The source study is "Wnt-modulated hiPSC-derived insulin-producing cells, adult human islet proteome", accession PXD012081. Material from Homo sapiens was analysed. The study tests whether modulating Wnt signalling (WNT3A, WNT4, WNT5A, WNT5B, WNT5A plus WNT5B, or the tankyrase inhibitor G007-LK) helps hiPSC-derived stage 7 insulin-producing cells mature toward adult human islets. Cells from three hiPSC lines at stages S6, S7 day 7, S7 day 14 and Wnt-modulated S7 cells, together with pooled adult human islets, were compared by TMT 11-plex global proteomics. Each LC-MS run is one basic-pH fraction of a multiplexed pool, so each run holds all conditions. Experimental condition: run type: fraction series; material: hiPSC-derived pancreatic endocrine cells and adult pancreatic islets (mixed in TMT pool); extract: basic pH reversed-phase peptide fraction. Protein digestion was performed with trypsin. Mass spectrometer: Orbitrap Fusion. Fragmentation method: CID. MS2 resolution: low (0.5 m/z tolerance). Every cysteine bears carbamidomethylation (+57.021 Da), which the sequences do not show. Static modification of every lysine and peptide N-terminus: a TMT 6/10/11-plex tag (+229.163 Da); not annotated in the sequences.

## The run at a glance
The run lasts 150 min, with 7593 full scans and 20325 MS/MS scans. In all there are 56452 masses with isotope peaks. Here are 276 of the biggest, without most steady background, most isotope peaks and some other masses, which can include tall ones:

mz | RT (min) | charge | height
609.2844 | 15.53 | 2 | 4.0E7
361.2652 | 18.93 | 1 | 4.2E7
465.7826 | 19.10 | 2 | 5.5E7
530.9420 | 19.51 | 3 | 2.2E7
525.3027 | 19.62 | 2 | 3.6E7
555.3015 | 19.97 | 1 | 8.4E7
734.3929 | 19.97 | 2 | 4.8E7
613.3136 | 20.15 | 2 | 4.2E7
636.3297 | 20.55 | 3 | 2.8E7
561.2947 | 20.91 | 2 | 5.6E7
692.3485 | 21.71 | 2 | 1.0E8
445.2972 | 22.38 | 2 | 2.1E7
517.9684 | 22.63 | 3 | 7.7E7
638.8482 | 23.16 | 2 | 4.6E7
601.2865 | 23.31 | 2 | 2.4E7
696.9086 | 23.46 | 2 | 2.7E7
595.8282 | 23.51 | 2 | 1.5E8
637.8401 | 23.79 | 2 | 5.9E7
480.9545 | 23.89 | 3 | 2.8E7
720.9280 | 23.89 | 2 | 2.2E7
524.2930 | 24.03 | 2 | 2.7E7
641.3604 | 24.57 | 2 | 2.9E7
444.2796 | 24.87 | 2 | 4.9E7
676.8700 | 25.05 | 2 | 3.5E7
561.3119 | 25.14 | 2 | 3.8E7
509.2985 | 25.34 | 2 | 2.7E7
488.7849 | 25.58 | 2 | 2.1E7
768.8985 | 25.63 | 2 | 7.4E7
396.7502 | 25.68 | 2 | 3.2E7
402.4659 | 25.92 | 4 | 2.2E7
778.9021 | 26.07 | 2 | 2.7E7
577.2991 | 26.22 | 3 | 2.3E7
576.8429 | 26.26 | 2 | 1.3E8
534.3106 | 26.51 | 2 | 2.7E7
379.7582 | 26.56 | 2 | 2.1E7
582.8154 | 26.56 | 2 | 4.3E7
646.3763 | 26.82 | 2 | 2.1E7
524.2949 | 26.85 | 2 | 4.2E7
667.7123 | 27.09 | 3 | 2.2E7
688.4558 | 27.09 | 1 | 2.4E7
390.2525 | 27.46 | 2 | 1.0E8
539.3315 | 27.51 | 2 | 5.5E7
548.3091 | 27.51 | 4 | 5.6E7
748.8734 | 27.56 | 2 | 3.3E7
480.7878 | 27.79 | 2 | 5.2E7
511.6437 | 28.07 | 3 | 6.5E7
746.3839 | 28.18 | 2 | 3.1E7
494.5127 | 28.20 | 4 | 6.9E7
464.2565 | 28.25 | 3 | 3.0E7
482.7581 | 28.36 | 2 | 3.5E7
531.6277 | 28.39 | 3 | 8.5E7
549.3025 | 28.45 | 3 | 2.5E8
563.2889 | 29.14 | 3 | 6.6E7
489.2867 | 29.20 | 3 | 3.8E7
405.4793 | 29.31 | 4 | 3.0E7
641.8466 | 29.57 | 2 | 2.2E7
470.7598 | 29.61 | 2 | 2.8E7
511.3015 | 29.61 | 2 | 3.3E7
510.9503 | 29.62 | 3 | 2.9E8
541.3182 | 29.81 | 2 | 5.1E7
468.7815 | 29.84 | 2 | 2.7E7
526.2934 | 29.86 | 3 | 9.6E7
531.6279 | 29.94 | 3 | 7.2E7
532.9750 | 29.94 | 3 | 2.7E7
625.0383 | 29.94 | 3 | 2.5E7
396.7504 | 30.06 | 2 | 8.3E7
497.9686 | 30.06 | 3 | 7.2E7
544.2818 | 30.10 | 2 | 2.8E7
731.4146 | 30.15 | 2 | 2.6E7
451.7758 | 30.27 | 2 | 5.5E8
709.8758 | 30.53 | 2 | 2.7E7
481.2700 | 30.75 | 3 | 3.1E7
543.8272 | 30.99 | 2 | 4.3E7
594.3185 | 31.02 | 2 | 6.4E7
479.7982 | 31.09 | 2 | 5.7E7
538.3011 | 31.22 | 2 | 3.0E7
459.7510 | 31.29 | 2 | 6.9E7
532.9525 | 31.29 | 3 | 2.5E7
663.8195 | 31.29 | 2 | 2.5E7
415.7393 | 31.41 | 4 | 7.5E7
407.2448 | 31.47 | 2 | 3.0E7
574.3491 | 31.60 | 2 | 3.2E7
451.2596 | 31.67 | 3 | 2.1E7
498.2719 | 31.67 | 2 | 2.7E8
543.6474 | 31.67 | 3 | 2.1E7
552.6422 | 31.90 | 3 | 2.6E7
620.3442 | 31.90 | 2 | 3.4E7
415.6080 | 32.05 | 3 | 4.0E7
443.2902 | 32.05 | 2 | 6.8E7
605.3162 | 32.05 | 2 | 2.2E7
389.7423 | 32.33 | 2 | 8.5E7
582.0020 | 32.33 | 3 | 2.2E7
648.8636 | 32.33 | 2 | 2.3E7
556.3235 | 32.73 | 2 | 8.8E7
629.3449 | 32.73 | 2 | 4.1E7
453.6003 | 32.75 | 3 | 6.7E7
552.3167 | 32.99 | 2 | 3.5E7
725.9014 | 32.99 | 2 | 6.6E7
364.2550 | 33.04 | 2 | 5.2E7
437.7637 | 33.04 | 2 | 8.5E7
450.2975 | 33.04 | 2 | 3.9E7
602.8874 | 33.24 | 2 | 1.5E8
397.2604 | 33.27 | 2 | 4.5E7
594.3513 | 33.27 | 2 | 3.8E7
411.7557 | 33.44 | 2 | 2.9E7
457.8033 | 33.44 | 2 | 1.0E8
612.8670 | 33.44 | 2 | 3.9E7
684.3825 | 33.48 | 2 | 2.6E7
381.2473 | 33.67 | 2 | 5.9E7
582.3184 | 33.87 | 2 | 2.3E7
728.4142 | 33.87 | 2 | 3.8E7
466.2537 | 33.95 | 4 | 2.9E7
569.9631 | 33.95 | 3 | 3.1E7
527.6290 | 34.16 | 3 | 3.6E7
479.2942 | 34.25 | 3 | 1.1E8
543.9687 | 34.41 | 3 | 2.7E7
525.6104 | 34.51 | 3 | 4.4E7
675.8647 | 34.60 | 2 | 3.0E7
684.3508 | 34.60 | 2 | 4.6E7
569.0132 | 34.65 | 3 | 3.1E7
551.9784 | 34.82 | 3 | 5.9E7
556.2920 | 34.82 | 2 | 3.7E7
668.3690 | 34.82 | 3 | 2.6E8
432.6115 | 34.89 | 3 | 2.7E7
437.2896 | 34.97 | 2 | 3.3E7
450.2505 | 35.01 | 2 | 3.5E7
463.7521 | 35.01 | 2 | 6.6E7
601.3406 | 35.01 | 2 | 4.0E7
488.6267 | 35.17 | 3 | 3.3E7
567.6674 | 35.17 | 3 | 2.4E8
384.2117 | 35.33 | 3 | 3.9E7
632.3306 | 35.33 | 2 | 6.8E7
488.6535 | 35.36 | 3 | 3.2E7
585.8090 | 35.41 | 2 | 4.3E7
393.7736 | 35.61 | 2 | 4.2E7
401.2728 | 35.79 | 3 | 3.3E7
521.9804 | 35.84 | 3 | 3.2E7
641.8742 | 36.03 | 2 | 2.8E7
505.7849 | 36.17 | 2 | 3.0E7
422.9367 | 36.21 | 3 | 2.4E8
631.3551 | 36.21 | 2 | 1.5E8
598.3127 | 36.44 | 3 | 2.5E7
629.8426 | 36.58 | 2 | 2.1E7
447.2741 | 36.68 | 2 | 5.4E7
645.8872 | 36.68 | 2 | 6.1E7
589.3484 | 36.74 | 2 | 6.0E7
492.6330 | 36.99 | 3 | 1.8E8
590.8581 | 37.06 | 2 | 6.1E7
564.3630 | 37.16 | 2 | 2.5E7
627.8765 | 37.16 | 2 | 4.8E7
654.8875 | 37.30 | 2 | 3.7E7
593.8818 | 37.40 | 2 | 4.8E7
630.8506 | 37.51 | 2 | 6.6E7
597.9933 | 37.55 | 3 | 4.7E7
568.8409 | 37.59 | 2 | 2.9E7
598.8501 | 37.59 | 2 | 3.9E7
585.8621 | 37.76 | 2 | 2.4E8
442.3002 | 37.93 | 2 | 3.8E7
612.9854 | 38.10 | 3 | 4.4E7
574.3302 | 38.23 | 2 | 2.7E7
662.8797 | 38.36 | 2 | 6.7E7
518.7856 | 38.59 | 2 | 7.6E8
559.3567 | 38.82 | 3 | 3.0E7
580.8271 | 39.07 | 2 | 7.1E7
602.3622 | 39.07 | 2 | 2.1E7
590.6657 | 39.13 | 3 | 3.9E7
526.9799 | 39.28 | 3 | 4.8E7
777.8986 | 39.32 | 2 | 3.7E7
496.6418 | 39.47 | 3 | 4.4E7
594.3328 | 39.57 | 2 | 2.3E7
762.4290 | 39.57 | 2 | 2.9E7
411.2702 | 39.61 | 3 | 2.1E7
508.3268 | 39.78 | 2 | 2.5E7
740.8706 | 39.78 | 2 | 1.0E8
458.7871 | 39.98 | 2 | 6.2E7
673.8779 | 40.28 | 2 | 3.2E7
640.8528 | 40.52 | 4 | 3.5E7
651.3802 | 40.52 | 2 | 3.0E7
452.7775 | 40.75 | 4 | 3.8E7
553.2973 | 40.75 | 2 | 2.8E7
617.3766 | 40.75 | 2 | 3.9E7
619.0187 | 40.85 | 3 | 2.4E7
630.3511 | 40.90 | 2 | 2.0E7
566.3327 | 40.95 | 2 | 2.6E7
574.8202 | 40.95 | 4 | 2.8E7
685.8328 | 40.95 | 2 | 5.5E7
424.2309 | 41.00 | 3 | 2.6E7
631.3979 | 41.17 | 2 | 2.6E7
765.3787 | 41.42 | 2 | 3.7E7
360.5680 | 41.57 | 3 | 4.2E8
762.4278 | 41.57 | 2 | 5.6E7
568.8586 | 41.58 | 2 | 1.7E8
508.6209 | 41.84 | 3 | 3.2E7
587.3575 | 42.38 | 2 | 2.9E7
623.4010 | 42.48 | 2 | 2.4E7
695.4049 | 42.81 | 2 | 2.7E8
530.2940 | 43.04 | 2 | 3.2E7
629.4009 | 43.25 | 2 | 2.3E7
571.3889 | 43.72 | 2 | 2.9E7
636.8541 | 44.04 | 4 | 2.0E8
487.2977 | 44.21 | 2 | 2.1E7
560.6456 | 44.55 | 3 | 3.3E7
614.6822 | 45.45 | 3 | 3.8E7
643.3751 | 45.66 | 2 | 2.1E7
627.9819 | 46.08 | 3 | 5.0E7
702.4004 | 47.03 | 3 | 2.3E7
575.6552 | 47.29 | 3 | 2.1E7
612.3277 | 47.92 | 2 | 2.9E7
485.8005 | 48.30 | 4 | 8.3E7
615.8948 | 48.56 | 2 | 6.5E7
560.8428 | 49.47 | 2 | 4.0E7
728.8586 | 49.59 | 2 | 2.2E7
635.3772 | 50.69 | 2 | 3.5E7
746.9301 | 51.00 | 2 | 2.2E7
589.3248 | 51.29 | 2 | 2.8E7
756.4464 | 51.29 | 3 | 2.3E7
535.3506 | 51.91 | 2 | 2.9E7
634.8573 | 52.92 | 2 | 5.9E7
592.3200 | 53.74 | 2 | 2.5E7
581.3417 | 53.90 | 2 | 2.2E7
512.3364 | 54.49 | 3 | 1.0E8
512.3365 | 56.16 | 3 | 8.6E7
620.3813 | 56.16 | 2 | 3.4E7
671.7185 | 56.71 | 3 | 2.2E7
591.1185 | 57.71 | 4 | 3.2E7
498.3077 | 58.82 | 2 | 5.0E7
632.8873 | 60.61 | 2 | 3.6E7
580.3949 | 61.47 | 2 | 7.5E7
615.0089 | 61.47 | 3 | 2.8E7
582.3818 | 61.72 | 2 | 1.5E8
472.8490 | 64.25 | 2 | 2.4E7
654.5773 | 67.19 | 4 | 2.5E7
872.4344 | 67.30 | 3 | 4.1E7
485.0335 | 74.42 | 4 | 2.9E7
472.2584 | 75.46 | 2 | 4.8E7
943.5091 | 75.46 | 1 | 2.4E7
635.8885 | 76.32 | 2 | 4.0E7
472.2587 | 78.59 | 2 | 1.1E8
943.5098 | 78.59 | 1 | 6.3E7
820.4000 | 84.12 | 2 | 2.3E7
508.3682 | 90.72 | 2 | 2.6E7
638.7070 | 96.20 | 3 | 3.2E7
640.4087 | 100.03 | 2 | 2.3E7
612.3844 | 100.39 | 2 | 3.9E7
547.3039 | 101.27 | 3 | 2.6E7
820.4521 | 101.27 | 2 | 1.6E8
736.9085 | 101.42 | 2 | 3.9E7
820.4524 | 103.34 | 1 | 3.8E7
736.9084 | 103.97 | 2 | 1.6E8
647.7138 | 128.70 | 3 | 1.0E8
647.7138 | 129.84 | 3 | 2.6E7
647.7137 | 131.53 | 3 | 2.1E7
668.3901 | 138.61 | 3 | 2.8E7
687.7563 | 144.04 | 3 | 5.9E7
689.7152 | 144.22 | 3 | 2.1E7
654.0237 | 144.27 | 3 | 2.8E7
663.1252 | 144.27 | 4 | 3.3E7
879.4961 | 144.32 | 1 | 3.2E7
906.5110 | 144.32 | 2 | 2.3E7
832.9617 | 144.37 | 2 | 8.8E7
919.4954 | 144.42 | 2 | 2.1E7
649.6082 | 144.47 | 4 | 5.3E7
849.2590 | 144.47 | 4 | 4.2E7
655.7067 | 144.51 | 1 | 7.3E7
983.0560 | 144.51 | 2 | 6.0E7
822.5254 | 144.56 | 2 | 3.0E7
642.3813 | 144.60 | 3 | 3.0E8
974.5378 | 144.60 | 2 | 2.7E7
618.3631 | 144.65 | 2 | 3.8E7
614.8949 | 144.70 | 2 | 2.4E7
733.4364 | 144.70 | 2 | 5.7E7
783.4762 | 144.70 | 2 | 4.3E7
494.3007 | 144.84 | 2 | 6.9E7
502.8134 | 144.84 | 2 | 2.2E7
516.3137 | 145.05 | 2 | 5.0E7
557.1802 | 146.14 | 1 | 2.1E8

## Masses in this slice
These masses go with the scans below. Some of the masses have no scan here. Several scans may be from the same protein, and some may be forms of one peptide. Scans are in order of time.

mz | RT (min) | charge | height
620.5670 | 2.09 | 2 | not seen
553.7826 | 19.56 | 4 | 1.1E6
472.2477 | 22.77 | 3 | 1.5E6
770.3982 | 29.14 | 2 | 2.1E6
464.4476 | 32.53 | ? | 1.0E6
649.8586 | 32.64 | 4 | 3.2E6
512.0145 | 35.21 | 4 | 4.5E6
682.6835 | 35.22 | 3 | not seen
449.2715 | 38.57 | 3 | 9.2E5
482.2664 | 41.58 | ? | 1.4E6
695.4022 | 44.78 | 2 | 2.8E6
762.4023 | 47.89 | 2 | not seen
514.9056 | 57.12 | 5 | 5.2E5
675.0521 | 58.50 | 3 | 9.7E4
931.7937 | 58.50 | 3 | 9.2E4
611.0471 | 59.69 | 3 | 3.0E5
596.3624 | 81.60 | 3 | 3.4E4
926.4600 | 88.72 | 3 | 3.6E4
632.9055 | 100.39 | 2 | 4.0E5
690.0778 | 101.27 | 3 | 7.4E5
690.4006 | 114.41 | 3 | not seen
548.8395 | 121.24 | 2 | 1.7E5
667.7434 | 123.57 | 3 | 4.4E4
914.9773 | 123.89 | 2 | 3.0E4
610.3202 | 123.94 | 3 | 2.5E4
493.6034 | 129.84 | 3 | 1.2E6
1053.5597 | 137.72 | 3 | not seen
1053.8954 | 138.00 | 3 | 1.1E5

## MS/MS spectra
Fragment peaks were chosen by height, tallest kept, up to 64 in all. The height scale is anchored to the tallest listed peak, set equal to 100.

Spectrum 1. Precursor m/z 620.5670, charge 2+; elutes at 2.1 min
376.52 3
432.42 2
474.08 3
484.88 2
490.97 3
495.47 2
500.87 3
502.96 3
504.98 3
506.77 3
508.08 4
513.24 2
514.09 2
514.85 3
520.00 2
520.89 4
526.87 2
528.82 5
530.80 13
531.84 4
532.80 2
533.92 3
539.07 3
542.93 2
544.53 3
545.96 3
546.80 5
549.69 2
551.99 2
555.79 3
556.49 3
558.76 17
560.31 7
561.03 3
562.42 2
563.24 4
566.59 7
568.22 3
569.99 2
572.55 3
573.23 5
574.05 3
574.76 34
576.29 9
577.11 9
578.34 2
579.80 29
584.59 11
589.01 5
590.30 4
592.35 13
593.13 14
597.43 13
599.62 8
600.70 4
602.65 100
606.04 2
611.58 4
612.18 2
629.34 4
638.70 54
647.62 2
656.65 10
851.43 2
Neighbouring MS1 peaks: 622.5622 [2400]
Marked peaks: none
Candidate: no reliable match

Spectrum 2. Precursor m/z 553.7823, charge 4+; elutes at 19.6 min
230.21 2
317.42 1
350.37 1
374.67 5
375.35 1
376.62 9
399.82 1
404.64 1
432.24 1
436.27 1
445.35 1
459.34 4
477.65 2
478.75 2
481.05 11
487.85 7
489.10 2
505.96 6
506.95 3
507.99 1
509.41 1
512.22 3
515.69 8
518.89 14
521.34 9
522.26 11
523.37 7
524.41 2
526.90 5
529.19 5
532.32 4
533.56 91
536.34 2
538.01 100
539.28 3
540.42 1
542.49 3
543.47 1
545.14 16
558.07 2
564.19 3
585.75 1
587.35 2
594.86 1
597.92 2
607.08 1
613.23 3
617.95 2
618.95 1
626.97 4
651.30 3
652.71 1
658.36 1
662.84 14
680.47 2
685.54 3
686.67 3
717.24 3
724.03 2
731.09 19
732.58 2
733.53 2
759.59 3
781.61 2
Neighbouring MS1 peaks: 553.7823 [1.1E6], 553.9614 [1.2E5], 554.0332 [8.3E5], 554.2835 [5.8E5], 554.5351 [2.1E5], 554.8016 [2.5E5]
Marked peaks: 376.62 y4++ or y1, 481.05 b7++, 521.34 b12+++, 651.30 y3, 731.09 b11++
Candidate: SSTSRPDAYEHTQM[Oxidation]K
Chance of being right: 99%
Protein: B-cell receptor-associated protein 29 (BCAP29, Q9UHQ4)

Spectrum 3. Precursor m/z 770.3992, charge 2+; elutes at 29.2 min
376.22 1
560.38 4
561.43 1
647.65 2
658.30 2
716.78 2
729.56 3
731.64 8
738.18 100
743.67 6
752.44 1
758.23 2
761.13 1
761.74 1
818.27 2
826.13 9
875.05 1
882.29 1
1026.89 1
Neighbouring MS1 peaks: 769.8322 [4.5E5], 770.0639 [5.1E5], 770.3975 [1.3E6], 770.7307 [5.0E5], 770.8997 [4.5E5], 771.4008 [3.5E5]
Marked peaks: 376.22 y1, 658.30 b4, 729.56 a5
Candidate: AQNDVM[Oxidation]EMK
Chance of being right: 55%
Other possibilities: AQNDVMEM[Oxidation]K - 30%
These differ only in where the modification sits.
Protein: B-cell receptor-associated protein 29 (BCAP29, Q9UHQ4)

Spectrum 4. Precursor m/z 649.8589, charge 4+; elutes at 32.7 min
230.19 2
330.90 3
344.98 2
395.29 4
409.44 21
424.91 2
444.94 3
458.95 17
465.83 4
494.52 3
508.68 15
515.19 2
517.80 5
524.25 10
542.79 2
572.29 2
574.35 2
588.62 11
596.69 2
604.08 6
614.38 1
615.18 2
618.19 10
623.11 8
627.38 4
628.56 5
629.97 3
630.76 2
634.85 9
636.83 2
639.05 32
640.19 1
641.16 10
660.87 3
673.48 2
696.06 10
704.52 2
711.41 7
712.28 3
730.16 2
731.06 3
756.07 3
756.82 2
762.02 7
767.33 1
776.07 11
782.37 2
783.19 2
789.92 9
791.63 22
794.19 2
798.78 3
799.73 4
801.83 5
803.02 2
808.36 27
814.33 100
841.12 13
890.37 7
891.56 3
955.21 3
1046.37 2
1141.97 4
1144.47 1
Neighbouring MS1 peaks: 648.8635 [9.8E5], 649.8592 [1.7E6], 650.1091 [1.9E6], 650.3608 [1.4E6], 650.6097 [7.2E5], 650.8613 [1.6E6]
Marked peaks: 344.98 b2++, 409.44 b3++, 458.95 b4++, 508.68 b5++, 524.25 y8++, 588.62 b6++, 604.08 y9++, 639.05 b7++, 660.87 y10++, 696.06 b8++, 711.41 y11++, 776.07 b9++, 791.63 y5 or y12++, 808.36 b16+++, 841.12 y13++, 890.37 y14++, 955.21 y15++
Candidate: TKEVVCTNCPTGTTGKR
Chance of being right: 99%
Protein: Laminin subunit gamma-1 (LAMC1, P11047)

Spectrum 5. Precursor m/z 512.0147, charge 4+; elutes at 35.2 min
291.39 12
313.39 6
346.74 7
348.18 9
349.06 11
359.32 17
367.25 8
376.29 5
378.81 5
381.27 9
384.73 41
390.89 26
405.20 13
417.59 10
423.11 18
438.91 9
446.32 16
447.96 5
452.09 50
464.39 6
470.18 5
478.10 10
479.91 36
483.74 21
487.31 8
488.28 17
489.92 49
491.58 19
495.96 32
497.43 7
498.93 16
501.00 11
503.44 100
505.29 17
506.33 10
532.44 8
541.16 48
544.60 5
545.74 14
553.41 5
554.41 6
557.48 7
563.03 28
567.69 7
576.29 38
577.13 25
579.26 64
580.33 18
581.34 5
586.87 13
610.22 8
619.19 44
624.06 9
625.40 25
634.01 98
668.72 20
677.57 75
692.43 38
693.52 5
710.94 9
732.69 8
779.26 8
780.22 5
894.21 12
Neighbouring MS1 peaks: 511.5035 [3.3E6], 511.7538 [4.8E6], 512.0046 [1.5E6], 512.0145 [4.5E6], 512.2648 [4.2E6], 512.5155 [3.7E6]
Marked peaks: 313.39 y5++, 359.32 y3, 384.73 y10+++, 446.32 b2-H2O, 452.09 y12+++, 464.39 b2, 488.28 y4, 489.92 y13+++, 505.29 y8++, 541.16 y9++, 579.26 b3, 580.33 b3 isotope, 625.40 y5, 634.01 y11++, 677.57 y12++, 692.43 b4, 693.52 b4 isotope, 710.94 b11++
Candidate: YADLSDAANRNHEALR
Chance of being right: 99%
Protein: Peripherin (PRPH, P41219)

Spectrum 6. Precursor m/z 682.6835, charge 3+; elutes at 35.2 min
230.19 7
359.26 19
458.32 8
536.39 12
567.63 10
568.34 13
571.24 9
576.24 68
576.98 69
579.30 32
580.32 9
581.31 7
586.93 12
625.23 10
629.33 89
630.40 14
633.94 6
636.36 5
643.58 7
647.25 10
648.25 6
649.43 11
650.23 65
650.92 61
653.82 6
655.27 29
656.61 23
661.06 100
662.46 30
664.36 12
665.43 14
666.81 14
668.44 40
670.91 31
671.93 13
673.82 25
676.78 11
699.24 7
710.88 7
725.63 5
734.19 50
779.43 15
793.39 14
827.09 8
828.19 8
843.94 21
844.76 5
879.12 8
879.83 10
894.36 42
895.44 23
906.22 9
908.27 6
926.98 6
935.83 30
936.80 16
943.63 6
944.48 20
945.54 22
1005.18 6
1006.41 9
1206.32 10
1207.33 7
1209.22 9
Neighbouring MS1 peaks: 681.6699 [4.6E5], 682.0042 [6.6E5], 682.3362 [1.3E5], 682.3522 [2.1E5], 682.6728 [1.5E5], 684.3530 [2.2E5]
Marked peaks: 359.26 y3, 576.24 y10++ or b9++, 579.30 b3, 580.32 b3 isotope, 586.93 b14+++, 633.94 y11++, 653.82 b10++, 664.36 a4, 668.44 y12-H2O++, 710.88 b11++, 734.19 y13++, 779.43 b5 or b12++, 827.09 y15++, 843.94 b13++, 879.83 b14++, 894.36 b6, 895.44 y7, 926.98 b15-H2O++, 935.83 b15++
Candidate: YADLSDAANRNHEALR isolated at M+1
Chance of being right: 98%
Protein: Peripherin (PRPH, P41219)

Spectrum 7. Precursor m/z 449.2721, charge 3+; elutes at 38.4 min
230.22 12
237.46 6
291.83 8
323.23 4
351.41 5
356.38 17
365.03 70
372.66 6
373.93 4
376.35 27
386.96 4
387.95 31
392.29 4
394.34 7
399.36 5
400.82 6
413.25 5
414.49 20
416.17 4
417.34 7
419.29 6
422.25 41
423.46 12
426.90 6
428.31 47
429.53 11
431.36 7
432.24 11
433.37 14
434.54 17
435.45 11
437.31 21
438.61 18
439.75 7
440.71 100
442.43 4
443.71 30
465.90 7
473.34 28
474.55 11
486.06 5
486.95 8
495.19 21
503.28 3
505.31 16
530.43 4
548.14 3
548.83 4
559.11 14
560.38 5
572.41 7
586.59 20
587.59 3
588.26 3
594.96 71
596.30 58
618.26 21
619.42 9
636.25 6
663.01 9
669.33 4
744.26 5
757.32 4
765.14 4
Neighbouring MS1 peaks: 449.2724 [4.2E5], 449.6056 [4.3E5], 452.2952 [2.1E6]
Marked peaks: 365.03 y4++, 376.35 y1, 387.95 b4++, 416.17 b1, 422.25 y5++, 428.31 b5-H2O++, 437.31 b5++, 443.71 precursor-H2O+++, 465.90 y6++, 473.34 y2, 503.28 b2, 572.41 y3, 618.26 b3, 619.42 b3 isotope
Candidate: WSDRVPK
Chance of being right: 99%
Protein: Isoform 3 of Seizure 6-like protein 2 (SEZ6L2, Q6UXD5-3) (or a close relative)

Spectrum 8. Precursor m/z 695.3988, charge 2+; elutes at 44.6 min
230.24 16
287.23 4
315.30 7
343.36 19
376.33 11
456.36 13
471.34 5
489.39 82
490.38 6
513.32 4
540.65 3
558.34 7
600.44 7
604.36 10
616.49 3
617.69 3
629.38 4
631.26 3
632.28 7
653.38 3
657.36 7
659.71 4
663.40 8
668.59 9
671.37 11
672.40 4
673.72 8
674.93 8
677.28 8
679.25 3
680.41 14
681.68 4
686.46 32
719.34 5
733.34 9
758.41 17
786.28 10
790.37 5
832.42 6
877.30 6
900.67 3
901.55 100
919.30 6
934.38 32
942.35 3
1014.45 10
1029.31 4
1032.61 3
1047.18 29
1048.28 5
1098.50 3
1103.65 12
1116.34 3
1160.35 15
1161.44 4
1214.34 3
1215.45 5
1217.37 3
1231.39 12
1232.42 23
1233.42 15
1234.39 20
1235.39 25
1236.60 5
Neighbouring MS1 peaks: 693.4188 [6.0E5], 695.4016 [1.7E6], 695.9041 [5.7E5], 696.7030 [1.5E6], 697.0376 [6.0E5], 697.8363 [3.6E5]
Marked peaks: 315.30 a1, 343.36 b1, 456.36 b2, 513.32 b3, 600.44 b4, 632.28 y6, 653.38 b5-H2O, 671.37 b5, 672.40 b5 isotope, 686.46 precursor-H2O++, 719.34 y7, 758.41 b6, 790.37 y8, 877.30 y9, 934.38 y10, 1098.50 b10-H2O
Candidate: LLGSASPSSSVR
Chance of being right: 99%
Protein: Peripherin (PRPH, P41219)

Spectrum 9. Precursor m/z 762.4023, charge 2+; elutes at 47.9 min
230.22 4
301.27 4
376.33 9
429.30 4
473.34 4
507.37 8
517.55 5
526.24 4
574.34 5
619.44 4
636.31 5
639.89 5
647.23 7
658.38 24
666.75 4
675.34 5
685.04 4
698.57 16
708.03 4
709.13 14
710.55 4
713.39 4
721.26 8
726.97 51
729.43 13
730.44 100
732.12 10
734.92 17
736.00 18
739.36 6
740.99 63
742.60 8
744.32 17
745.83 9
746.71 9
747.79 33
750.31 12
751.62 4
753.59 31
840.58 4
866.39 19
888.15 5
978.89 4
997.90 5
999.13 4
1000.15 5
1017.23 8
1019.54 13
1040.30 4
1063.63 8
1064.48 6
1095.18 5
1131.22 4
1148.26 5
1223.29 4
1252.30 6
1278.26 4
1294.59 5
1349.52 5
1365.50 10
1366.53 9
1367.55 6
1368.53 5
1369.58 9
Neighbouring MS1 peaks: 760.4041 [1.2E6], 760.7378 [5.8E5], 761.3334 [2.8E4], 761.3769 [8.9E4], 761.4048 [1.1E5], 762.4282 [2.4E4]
Marked peaks: 301.27 b1, 376.33 y1, 429.30 b2, 507.37 y2, 526.24 b3-NH3, 619.44 y3-NH3, 636.31 y3, 658.38 b4, 729.43 a5, 739.36 b5-H2O, 750.31 y4-NH3, 753.59 precursor-H2O++, 866.39 y5
Candidate: AQNDVMEMK
Chance of being right: 99%
Protein: B-cell receptor-associated protein 29 (BCAP29, Q9UHQ4)

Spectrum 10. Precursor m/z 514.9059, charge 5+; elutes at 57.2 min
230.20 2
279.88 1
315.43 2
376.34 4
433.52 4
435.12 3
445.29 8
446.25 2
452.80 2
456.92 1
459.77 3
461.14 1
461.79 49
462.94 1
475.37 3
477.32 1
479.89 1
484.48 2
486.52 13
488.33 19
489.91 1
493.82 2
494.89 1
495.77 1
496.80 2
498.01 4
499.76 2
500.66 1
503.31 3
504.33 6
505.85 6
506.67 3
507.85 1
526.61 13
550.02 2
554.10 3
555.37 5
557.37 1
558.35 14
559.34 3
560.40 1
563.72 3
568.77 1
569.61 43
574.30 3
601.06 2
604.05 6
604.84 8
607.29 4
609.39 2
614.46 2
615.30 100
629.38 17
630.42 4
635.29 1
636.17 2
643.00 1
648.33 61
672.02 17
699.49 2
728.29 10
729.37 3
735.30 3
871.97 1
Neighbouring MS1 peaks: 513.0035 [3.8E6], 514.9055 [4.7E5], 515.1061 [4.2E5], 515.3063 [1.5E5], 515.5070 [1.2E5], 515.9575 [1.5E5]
Marked peaks: 376.34 y1, 445.29 b2, 446.25 b2 isotope, 475.37 y2, 488.33 y8+++, 526.61 y9+++, 555.37 b8++, 558.35 b3, 559.34 b3 isotope, 569.61 y10+++, 615.30 y11+++, 629.38 b4, 630.42 b4 isotope, 648.33 y12+++, 672.02 y13+++
Candidate: TNLAVHEDKNRVPYVK
Chance of being right: 99%
Protein: Kinesin heavy chain isoform 5C (KIF5C, O60282)

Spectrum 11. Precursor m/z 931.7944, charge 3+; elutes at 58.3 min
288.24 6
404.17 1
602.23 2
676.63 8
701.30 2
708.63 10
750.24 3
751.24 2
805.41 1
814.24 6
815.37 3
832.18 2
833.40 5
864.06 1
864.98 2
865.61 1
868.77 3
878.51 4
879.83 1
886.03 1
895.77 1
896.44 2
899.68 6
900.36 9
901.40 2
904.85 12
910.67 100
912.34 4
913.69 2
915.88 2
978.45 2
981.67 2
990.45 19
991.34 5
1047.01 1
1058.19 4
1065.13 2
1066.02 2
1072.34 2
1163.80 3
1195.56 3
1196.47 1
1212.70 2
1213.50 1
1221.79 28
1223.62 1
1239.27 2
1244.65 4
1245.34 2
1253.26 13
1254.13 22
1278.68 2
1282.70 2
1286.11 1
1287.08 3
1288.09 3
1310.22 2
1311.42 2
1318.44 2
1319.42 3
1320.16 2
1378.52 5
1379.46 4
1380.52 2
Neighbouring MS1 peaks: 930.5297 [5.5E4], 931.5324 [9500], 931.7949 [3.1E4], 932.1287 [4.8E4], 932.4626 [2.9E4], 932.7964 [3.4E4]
Marked peaks: 288.24 y2, 602.23 b4, 701.30 b5, 708.63 y9++, 814.24 y6, 815.37 y6 isotope, 912.34 y7-NH3, 990.45 b14++, 1058.19 y8, 1195.56 y18++, 1239.27 y19++, 1244.65 b18-H2O++, 1253.26 b18++, 1310.22 b19++, 1378.52 b11, 1379.46 b11 isotope
Candidate: SSPTVYNSPTDKEDYM[Oxidation]TDLR
Chance of being right: 99%
Protein: Transmembrane protein 209 (TMEM209, Q96SK2)

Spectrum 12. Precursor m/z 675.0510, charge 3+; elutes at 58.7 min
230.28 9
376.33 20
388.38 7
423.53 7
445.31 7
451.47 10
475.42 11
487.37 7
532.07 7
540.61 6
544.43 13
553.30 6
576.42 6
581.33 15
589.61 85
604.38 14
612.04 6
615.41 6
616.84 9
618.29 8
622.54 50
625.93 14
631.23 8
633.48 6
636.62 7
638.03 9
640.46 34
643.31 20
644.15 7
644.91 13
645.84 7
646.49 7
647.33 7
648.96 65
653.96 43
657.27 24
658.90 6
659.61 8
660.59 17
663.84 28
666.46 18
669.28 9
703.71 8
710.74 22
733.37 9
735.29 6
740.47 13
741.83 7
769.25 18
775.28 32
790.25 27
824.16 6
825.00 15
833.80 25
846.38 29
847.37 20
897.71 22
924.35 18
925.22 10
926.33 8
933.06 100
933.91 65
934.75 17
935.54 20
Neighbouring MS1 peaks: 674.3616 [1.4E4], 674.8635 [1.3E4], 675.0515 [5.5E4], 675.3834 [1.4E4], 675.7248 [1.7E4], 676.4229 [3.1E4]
Marked peaks: 376.33 y1, 475.42 y2, 487.37 b2, 532.07 b5++, 589.61 b6++, 604.38 y3, 618.29 b3, 669.28 precursor-H2O+++, 703.71 y8++, 710.74 b8++, 733.37 y4, 769.25 y9++, 775.28 b9++, 833.80 y10++, 846.38 y5, 847.37 y5 isotope
Candidate: QEMSKDLEEVK
Chance of being right: 95%
Protein: Apolipoprotein A-I (APOA1, P02647)

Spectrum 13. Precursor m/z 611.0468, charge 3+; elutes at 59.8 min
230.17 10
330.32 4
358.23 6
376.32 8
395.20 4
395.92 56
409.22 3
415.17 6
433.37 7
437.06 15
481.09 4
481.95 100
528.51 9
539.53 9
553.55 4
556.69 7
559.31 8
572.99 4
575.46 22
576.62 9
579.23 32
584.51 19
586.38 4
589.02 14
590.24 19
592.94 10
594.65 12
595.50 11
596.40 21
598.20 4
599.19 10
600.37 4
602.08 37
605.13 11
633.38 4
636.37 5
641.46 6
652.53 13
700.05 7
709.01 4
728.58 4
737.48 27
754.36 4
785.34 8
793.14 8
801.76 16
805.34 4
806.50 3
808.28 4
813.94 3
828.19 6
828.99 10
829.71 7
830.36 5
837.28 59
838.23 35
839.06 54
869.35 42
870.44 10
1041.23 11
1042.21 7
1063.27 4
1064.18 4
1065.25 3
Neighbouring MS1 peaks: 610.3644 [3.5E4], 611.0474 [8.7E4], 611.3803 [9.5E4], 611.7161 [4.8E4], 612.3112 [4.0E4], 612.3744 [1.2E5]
Marked peaks: 330.32 a1, 376.32 y1, 395.92 y3++, 415.17 b2, 433.37 y2, 481.95 y5++, 528.51 b3, 539.53 y6++, 605.13 precursor-H2O+++, 641.46 b4, 652.53 y8++, 709.01 y9++, 737.48 y10++, 754.36 b5, 869.35 b6, 870.44 b6 isotope
Candidate: QGILLDGDKGK
Chance of being right: 99%
Protein: 4-hydroxyphenylpyruvate dioxygenase-like protein (HPDL, Q96IR7)

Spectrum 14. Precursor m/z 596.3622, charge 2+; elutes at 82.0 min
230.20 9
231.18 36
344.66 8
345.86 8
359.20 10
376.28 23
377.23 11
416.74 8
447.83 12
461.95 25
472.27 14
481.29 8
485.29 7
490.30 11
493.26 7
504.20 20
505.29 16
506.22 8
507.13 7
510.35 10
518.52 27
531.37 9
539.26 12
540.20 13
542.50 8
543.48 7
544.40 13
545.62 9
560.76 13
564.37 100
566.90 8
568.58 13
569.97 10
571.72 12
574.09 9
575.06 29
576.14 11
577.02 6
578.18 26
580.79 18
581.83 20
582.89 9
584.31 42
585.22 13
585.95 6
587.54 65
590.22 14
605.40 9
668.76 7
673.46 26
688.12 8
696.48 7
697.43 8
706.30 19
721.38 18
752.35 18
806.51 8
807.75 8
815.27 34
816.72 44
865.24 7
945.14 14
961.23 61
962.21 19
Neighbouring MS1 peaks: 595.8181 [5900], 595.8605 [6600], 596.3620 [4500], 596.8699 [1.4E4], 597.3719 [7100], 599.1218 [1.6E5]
Marked peaks: none
Candidate: unassigned

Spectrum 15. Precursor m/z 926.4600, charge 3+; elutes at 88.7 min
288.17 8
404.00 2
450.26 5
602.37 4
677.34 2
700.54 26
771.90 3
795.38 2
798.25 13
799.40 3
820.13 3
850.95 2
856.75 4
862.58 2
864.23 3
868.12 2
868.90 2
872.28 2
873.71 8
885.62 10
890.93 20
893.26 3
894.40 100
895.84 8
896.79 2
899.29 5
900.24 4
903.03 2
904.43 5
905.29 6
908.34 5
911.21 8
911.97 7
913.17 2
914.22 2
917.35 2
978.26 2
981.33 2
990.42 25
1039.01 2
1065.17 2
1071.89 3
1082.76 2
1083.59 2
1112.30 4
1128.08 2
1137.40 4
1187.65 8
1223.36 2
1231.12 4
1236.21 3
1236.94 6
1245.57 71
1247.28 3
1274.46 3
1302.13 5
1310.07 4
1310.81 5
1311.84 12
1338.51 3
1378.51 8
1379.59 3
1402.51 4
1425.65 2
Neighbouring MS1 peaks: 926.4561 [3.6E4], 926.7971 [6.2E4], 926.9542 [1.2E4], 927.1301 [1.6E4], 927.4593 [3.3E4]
Against scan 11, this peptide measures about 16.00 Da lighter. Recurring here: that scan's b4, b11, b14++ and y2. Shifted by that mass, divided by the ion's charge: that scan's b18++ to 1245.57, b19++ to 1302.13, y6 to 798.25, y9++ to 700.54, y18++ to 1187.65.
Marked peaks: 288.17 y2, 602.37 b4, 700.54 y9++, 798.25 y6, 799.40 y6 isotope, 856.75 y12++, 864.23 b6, 990.42 b14++, 1039.01 y15++, 1071.89 b15++, 1137.40 b16++, 1187.65 y18++, 1231.12 y19++, 1245.57 b18++, 1302.13 b19++, 1378.51 b11, 1379.59 b11 isotope
Candidate: SSPTVYNSPTDKEDYMTDLR
Chance of being right: 99%
Protein: Transmembrane protein 209 (TMEM209, Q96SK2)

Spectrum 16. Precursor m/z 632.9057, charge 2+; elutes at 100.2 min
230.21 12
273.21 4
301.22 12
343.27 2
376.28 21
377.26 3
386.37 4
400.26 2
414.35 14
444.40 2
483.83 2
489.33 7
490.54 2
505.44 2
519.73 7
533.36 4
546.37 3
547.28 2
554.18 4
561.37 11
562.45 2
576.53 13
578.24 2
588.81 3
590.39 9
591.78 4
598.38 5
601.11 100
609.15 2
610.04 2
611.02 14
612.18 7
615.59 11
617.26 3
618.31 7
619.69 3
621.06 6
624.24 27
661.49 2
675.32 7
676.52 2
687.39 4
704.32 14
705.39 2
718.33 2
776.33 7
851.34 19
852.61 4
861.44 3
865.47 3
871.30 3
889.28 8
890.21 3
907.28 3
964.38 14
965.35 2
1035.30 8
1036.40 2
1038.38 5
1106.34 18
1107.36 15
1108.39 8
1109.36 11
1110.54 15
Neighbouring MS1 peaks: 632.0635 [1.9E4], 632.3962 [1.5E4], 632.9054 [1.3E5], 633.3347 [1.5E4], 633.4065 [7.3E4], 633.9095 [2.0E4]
Marked peaks: 273.21 a1, 301.22 b1, 376.28 y1, 377.26 y1 isotope, 386.37 a2, 414.35 b2, 489.33 y2, 533.36 a3, 561.37 b3, 562.45 b3 isotope, 590.39 y3, 675.32 b4, 687.39 y4-NH3, 704.32 y4, 705.39 y4 isotope, 776.33 b5, 851.34 y5, 861.44 a6, 889.28 b6, 890.21 b6 isotope, 964.38 y6, 965.35 y6 isotope
Candidate: ALFNTLK
Chance of being right: 99%
Protein: Armadillo repeat-containing X-linked protein 1 (ARMCX1, Q9P291)

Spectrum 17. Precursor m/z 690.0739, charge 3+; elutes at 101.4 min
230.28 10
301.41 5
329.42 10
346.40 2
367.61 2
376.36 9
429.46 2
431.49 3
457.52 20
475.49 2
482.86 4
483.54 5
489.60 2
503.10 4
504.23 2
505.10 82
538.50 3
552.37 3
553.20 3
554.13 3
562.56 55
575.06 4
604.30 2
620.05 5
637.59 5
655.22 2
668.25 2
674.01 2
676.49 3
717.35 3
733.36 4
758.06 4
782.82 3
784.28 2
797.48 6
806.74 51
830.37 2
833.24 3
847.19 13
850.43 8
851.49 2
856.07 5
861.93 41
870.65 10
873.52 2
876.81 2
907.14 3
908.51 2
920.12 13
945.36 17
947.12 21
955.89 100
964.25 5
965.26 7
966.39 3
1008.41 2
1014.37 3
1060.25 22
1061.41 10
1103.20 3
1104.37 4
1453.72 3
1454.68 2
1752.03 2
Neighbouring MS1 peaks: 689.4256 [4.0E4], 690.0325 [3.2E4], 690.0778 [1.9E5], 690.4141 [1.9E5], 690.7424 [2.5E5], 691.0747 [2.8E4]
Marked peaks: 301.41 a1, 329.42 b1, 367.61 y2++, 376.36 y1, 429.46 a2, 431.49 y3++, 457.52 b2, 505.10 y4++, 562.56 y5++, 620.05 y6++, 676.49 y7++, 717.35 b4, 758.06 y8++, 806.74 y9++, 847.19 b10++, 861.93 y3, 870.65 y10++, 945.36 b6
Candidate: VQPYLDDFQKK
Chance of being right: 99%
Protein: Apolipoprotein A-I (APOA1, P02647)

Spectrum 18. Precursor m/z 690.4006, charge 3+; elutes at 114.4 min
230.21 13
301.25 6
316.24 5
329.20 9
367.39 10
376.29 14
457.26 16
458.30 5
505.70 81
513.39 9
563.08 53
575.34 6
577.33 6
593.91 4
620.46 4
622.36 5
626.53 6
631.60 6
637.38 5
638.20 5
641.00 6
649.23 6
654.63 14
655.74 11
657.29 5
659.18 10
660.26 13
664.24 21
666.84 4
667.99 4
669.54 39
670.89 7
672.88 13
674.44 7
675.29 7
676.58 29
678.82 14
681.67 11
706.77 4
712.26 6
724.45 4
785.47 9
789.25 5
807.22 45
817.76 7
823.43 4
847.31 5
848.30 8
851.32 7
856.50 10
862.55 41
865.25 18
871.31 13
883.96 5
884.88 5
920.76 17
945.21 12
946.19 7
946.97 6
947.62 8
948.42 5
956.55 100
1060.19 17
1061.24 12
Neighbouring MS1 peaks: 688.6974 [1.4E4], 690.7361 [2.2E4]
Relative to scan 17, the neutral mass is about 0.98 Da heavier. Shared peaks include scan 17's b1, b2, y1, y2++, y6++ and y9++.
Marked peaks: 301.25 a1, 329.20 b1, 367.39 y2++, 376.29 y1, 457.26 b2, 458.30 b2 isotope, 505.70 y4++ or y8+++, 563.08 y5++, 620.46 y6++, 660.26 b9-H2O++ or b9-NH3++, 807.22 y9++, 862.55 y3, 871.31 y10++
Candidate: VQPYLDDFQ[Deamidated]KK
Chance of being right: 98%
Protein: Apolipoprotein A-I (APOA1, P02647)

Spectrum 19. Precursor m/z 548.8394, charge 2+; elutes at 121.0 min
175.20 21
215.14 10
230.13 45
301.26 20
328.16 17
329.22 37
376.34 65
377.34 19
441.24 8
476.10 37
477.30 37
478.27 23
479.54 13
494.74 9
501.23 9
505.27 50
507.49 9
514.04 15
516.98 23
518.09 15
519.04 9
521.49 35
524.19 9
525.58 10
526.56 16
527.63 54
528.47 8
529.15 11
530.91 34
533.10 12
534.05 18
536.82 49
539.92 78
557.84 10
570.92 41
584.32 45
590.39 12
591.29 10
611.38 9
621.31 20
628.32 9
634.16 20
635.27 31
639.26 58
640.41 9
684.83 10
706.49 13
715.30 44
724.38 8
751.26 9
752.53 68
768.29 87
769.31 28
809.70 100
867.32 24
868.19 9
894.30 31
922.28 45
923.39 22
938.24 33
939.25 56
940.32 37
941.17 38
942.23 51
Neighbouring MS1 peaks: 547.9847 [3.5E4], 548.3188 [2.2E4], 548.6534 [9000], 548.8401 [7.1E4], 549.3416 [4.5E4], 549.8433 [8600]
Marked peaks: 175.20 y1, 301.26 a1, 328.16 y3-NH3, 329.22 b1, 441.24 y4-NH3, 476.10 b2, 539.92 precursor-H2O++, 611.38 a3, 621.31 y5 or b3-H2O, 639.26 b3, 640.41 b3 isotope, 752.53 b4, 768.29 y6, 769.31 y6 isotope, 922.28 b6, 923.39 b6 isotope
Candidate: VFYIGLR
Chance of being right: 99%
Protein: PITH domain-containing protein 1 (PITHD1, Q9GZP4)

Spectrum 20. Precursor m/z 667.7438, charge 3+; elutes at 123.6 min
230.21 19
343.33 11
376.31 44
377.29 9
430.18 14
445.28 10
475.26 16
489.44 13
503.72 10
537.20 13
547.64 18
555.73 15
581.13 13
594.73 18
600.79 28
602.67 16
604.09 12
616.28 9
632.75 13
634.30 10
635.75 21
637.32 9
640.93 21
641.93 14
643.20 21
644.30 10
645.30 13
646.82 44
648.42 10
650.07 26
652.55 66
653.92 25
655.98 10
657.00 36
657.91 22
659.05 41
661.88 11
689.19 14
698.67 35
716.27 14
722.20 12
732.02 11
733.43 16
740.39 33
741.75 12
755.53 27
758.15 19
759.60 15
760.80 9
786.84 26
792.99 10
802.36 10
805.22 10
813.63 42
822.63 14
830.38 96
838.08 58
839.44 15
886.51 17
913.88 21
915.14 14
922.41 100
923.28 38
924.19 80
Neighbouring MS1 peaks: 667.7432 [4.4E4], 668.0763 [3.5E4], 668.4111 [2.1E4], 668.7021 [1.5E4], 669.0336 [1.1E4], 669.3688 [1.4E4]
Marked peaks: 343.33 b1, 376.31 y1, 377.29 y1 isotope, 430.18 b2, 604.09 y6++, 652.55 y7++, 661.88 precursor-H2O+++, 733.43 y2, 758.15 y9++, 813.63 b11++, 830.38 y11++
Candidate: ISGPNPLSCLKK
Chance of being right: 99%
Protein: rRNA-processing protein UTP23 homolog (UTP23, Q9BRU9)

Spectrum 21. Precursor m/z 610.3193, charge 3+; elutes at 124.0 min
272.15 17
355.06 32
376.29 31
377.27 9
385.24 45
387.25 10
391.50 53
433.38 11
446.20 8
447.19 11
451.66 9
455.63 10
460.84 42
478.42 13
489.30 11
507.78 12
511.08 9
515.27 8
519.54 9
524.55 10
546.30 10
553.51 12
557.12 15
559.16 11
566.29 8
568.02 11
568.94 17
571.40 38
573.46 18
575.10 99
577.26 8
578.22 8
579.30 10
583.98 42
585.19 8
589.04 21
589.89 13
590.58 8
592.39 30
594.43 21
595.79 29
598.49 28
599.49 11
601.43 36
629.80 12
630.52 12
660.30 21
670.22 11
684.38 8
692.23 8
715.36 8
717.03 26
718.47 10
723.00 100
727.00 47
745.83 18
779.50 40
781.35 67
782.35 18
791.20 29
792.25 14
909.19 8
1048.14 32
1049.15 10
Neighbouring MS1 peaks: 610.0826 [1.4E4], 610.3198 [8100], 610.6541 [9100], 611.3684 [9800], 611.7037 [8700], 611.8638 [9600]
Marked peaks: 272.15 y2, 385.24 y3, 391.50 y6++, 460.84 b6++, 559.16 b3, 571.40 y4, 573.46 b8++, 629.80 b9++, 660.30 b4, 684.38 y5, 723.00 b10++, 779.50 b11++, 781.35 y6, 782.35 y6 isotope, 791.20 b5, 792.25 b5 isotope, 909.19 y7
Candidate: AEETMEQPLWIPR
Chance of being right: 99%
Protein: Platelet-activating factor acetylhydrolase 2, cytoplasmic (PAFAH2, Q99487)

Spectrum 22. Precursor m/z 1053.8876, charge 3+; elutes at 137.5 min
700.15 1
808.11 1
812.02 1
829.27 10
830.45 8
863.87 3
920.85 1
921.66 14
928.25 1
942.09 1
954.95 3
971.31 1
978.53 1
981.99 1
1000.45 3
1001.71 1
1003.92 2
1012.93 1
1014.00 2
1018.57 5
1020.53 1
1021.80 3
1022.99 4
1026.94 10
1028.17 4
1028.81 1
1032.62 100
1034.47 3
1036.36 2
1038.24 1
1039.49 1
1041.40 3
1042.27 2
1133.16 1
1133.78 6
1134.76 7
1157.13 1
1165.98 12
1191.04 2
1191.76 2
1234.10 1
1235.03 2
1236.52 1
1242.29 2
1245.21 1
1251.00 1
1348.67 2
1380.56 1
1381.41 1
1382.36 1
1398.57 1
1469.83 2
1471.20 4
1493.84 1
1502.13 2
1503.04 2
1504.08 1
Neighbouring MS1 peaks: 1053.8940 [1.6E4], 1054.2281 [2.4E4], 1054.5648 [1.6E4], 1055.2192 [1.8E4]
Marked peaks: 829.27 y7, 863.87 y13++, 1041.40 y9, 1042.27 y9 isotope, 1134.76 y18++, 1165.98 b17++, 1242.29 b19-H2O++
Candidate: AVM[Oxidation]EQ[Deamidated]SGAWVQLSQKPDGINLQER
Chance of being right: 40%
Other possibilities: AVM[Oxidation]EQSGAWVQ[Deamidated]LSQKPDGINLQER - 5%
These differ only in where the modification sits.
Protein: RNA-binding protein Nova-1 (NOVA1, P51513), if the peptide is right

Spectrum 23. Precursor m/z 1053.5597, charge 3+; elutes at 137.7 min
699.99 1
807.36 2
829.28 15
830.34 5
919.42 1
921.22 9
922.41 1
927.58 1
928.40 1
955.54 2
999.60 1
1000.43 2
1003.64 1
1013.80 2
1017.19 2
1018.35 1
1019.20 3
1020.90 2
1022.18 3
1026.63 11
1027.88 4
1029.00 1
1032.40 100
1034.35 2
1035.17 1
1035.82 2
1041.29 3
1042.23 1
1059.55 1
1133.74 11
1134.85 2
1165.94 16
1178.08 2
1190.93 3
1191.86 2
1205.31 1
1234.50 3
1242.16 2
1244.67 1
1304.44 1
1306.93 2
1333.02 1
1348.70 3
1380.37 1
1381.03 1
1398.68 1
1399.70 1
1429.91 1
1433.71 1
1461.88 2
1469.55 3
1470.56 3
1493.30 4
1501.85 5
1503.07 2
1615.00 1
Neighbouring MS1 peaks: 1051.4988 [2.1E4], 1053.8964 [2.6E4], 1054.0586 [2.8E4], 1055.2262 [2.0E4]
Marked peaks: 829.28 y7, 830.34 y7 isotope, 1019.20 b8, 1041.29 y9, 1042.23 y9 isotope, 1165.94 b17++
Candidate: AVM[Oxidation]EQSGAWVQLSQKPDGINLQER
Chance of being right: 99%
Protein: RNA-binding protein Nova-1 (NOVA1, P51513)

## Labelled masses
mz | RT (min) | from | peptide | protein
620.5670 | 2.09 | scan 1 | unassigned | -
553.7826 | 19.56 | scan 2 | SSTSRPDAYEHTQM[Oxidation]K | BCAP29
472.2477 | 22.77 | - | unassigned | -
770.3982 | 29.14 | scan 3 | AQNDVM[Oxidation]EMK (site uncertain) | BCAP29
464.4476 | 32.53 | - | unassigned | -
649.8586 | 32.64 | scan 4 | TKEVVCTNCPTGTTGKR | LAMC1
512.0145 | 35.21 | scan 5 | YADLSDAANRNHEALR | PRPH
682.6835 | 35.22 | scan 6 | YADLSDAANRNHEALR isolated at M+1 | PRPH
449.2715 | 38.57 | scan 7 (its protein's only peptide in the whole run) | WSDRVPK | SEZ6L2 (or a close relative) (rests on one peptide)
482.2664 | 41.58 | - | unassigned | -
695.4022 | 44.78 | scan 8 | LLGSASPSSSVR | PRPH
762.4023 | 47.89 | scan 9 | AQNDVMEMK | BCAP29
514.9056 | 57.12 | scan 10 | TNLAVHEDKNRVPYVK | KIF5C
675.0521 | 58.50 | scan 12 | QEMSKDLEEVK | APOA1
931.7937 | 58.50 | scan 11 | SSPTVYNSPTDKEDYM[Oxidation]TDLR | TMEM209
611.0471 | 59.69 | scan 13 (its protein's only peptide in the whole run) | QGILLDGDKGK | HPDL (rests on one peptide)
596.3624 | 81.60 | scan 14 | unassigned | -
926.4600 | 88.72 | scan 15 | SSPTVYNSPTDKEDYMTDLR | TMEM209
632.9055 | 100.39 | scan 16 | ALFNTLK | ARMCX1
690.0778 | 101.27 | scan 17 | VQPYLDDFQKK | APOA1
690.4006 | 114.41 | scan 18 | VQPYLDDFQ[Deamidated]KK | APOA1
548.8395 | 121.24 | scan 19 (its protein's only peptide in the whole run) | VFYIGLR | PITHD1 (rests on one peptide)
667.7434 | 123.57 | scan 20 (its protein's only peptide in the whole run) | ISGPNPLSCLKK | UTP23 (rests on one peptide)
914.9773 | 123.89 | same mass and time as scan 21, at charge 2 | AEETMEQPLWIPR | PAFAH2
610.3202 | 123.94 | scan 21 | AEETMEQPLWIPR | PAFAH2
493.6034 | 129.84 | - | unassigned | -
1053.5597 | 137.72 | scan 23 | AVM[Oxidation]EQSGAWVQLSQKPDGINLQER | NOVA1
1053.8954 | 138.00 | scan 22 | AVM[Oxidation]EQ[Deamidated]SGAWVQLSQKPDGINLQER (only a guess) | NOVA1, if the peptide is right

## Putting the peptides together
- Scans 2, 3 and 9: 2 peptides of B-cell receptor-associated protein 29 (BCAP29, Q9UHQ4). These scans cover residues 82-96 and 201-209 of its 241 residues.
- Scans 5, 6 and 8: 2 peptides of Peripherin (PRPH, P41219). These scans cover residues 45-56 and 291-306 of its 470 residues.
- Scans 12, 17 and 18: 2 peptides of Apolipoprotein A-I (APOA1, P02647). These scans cover residues 108-118 and 121-131 of its 267 residues.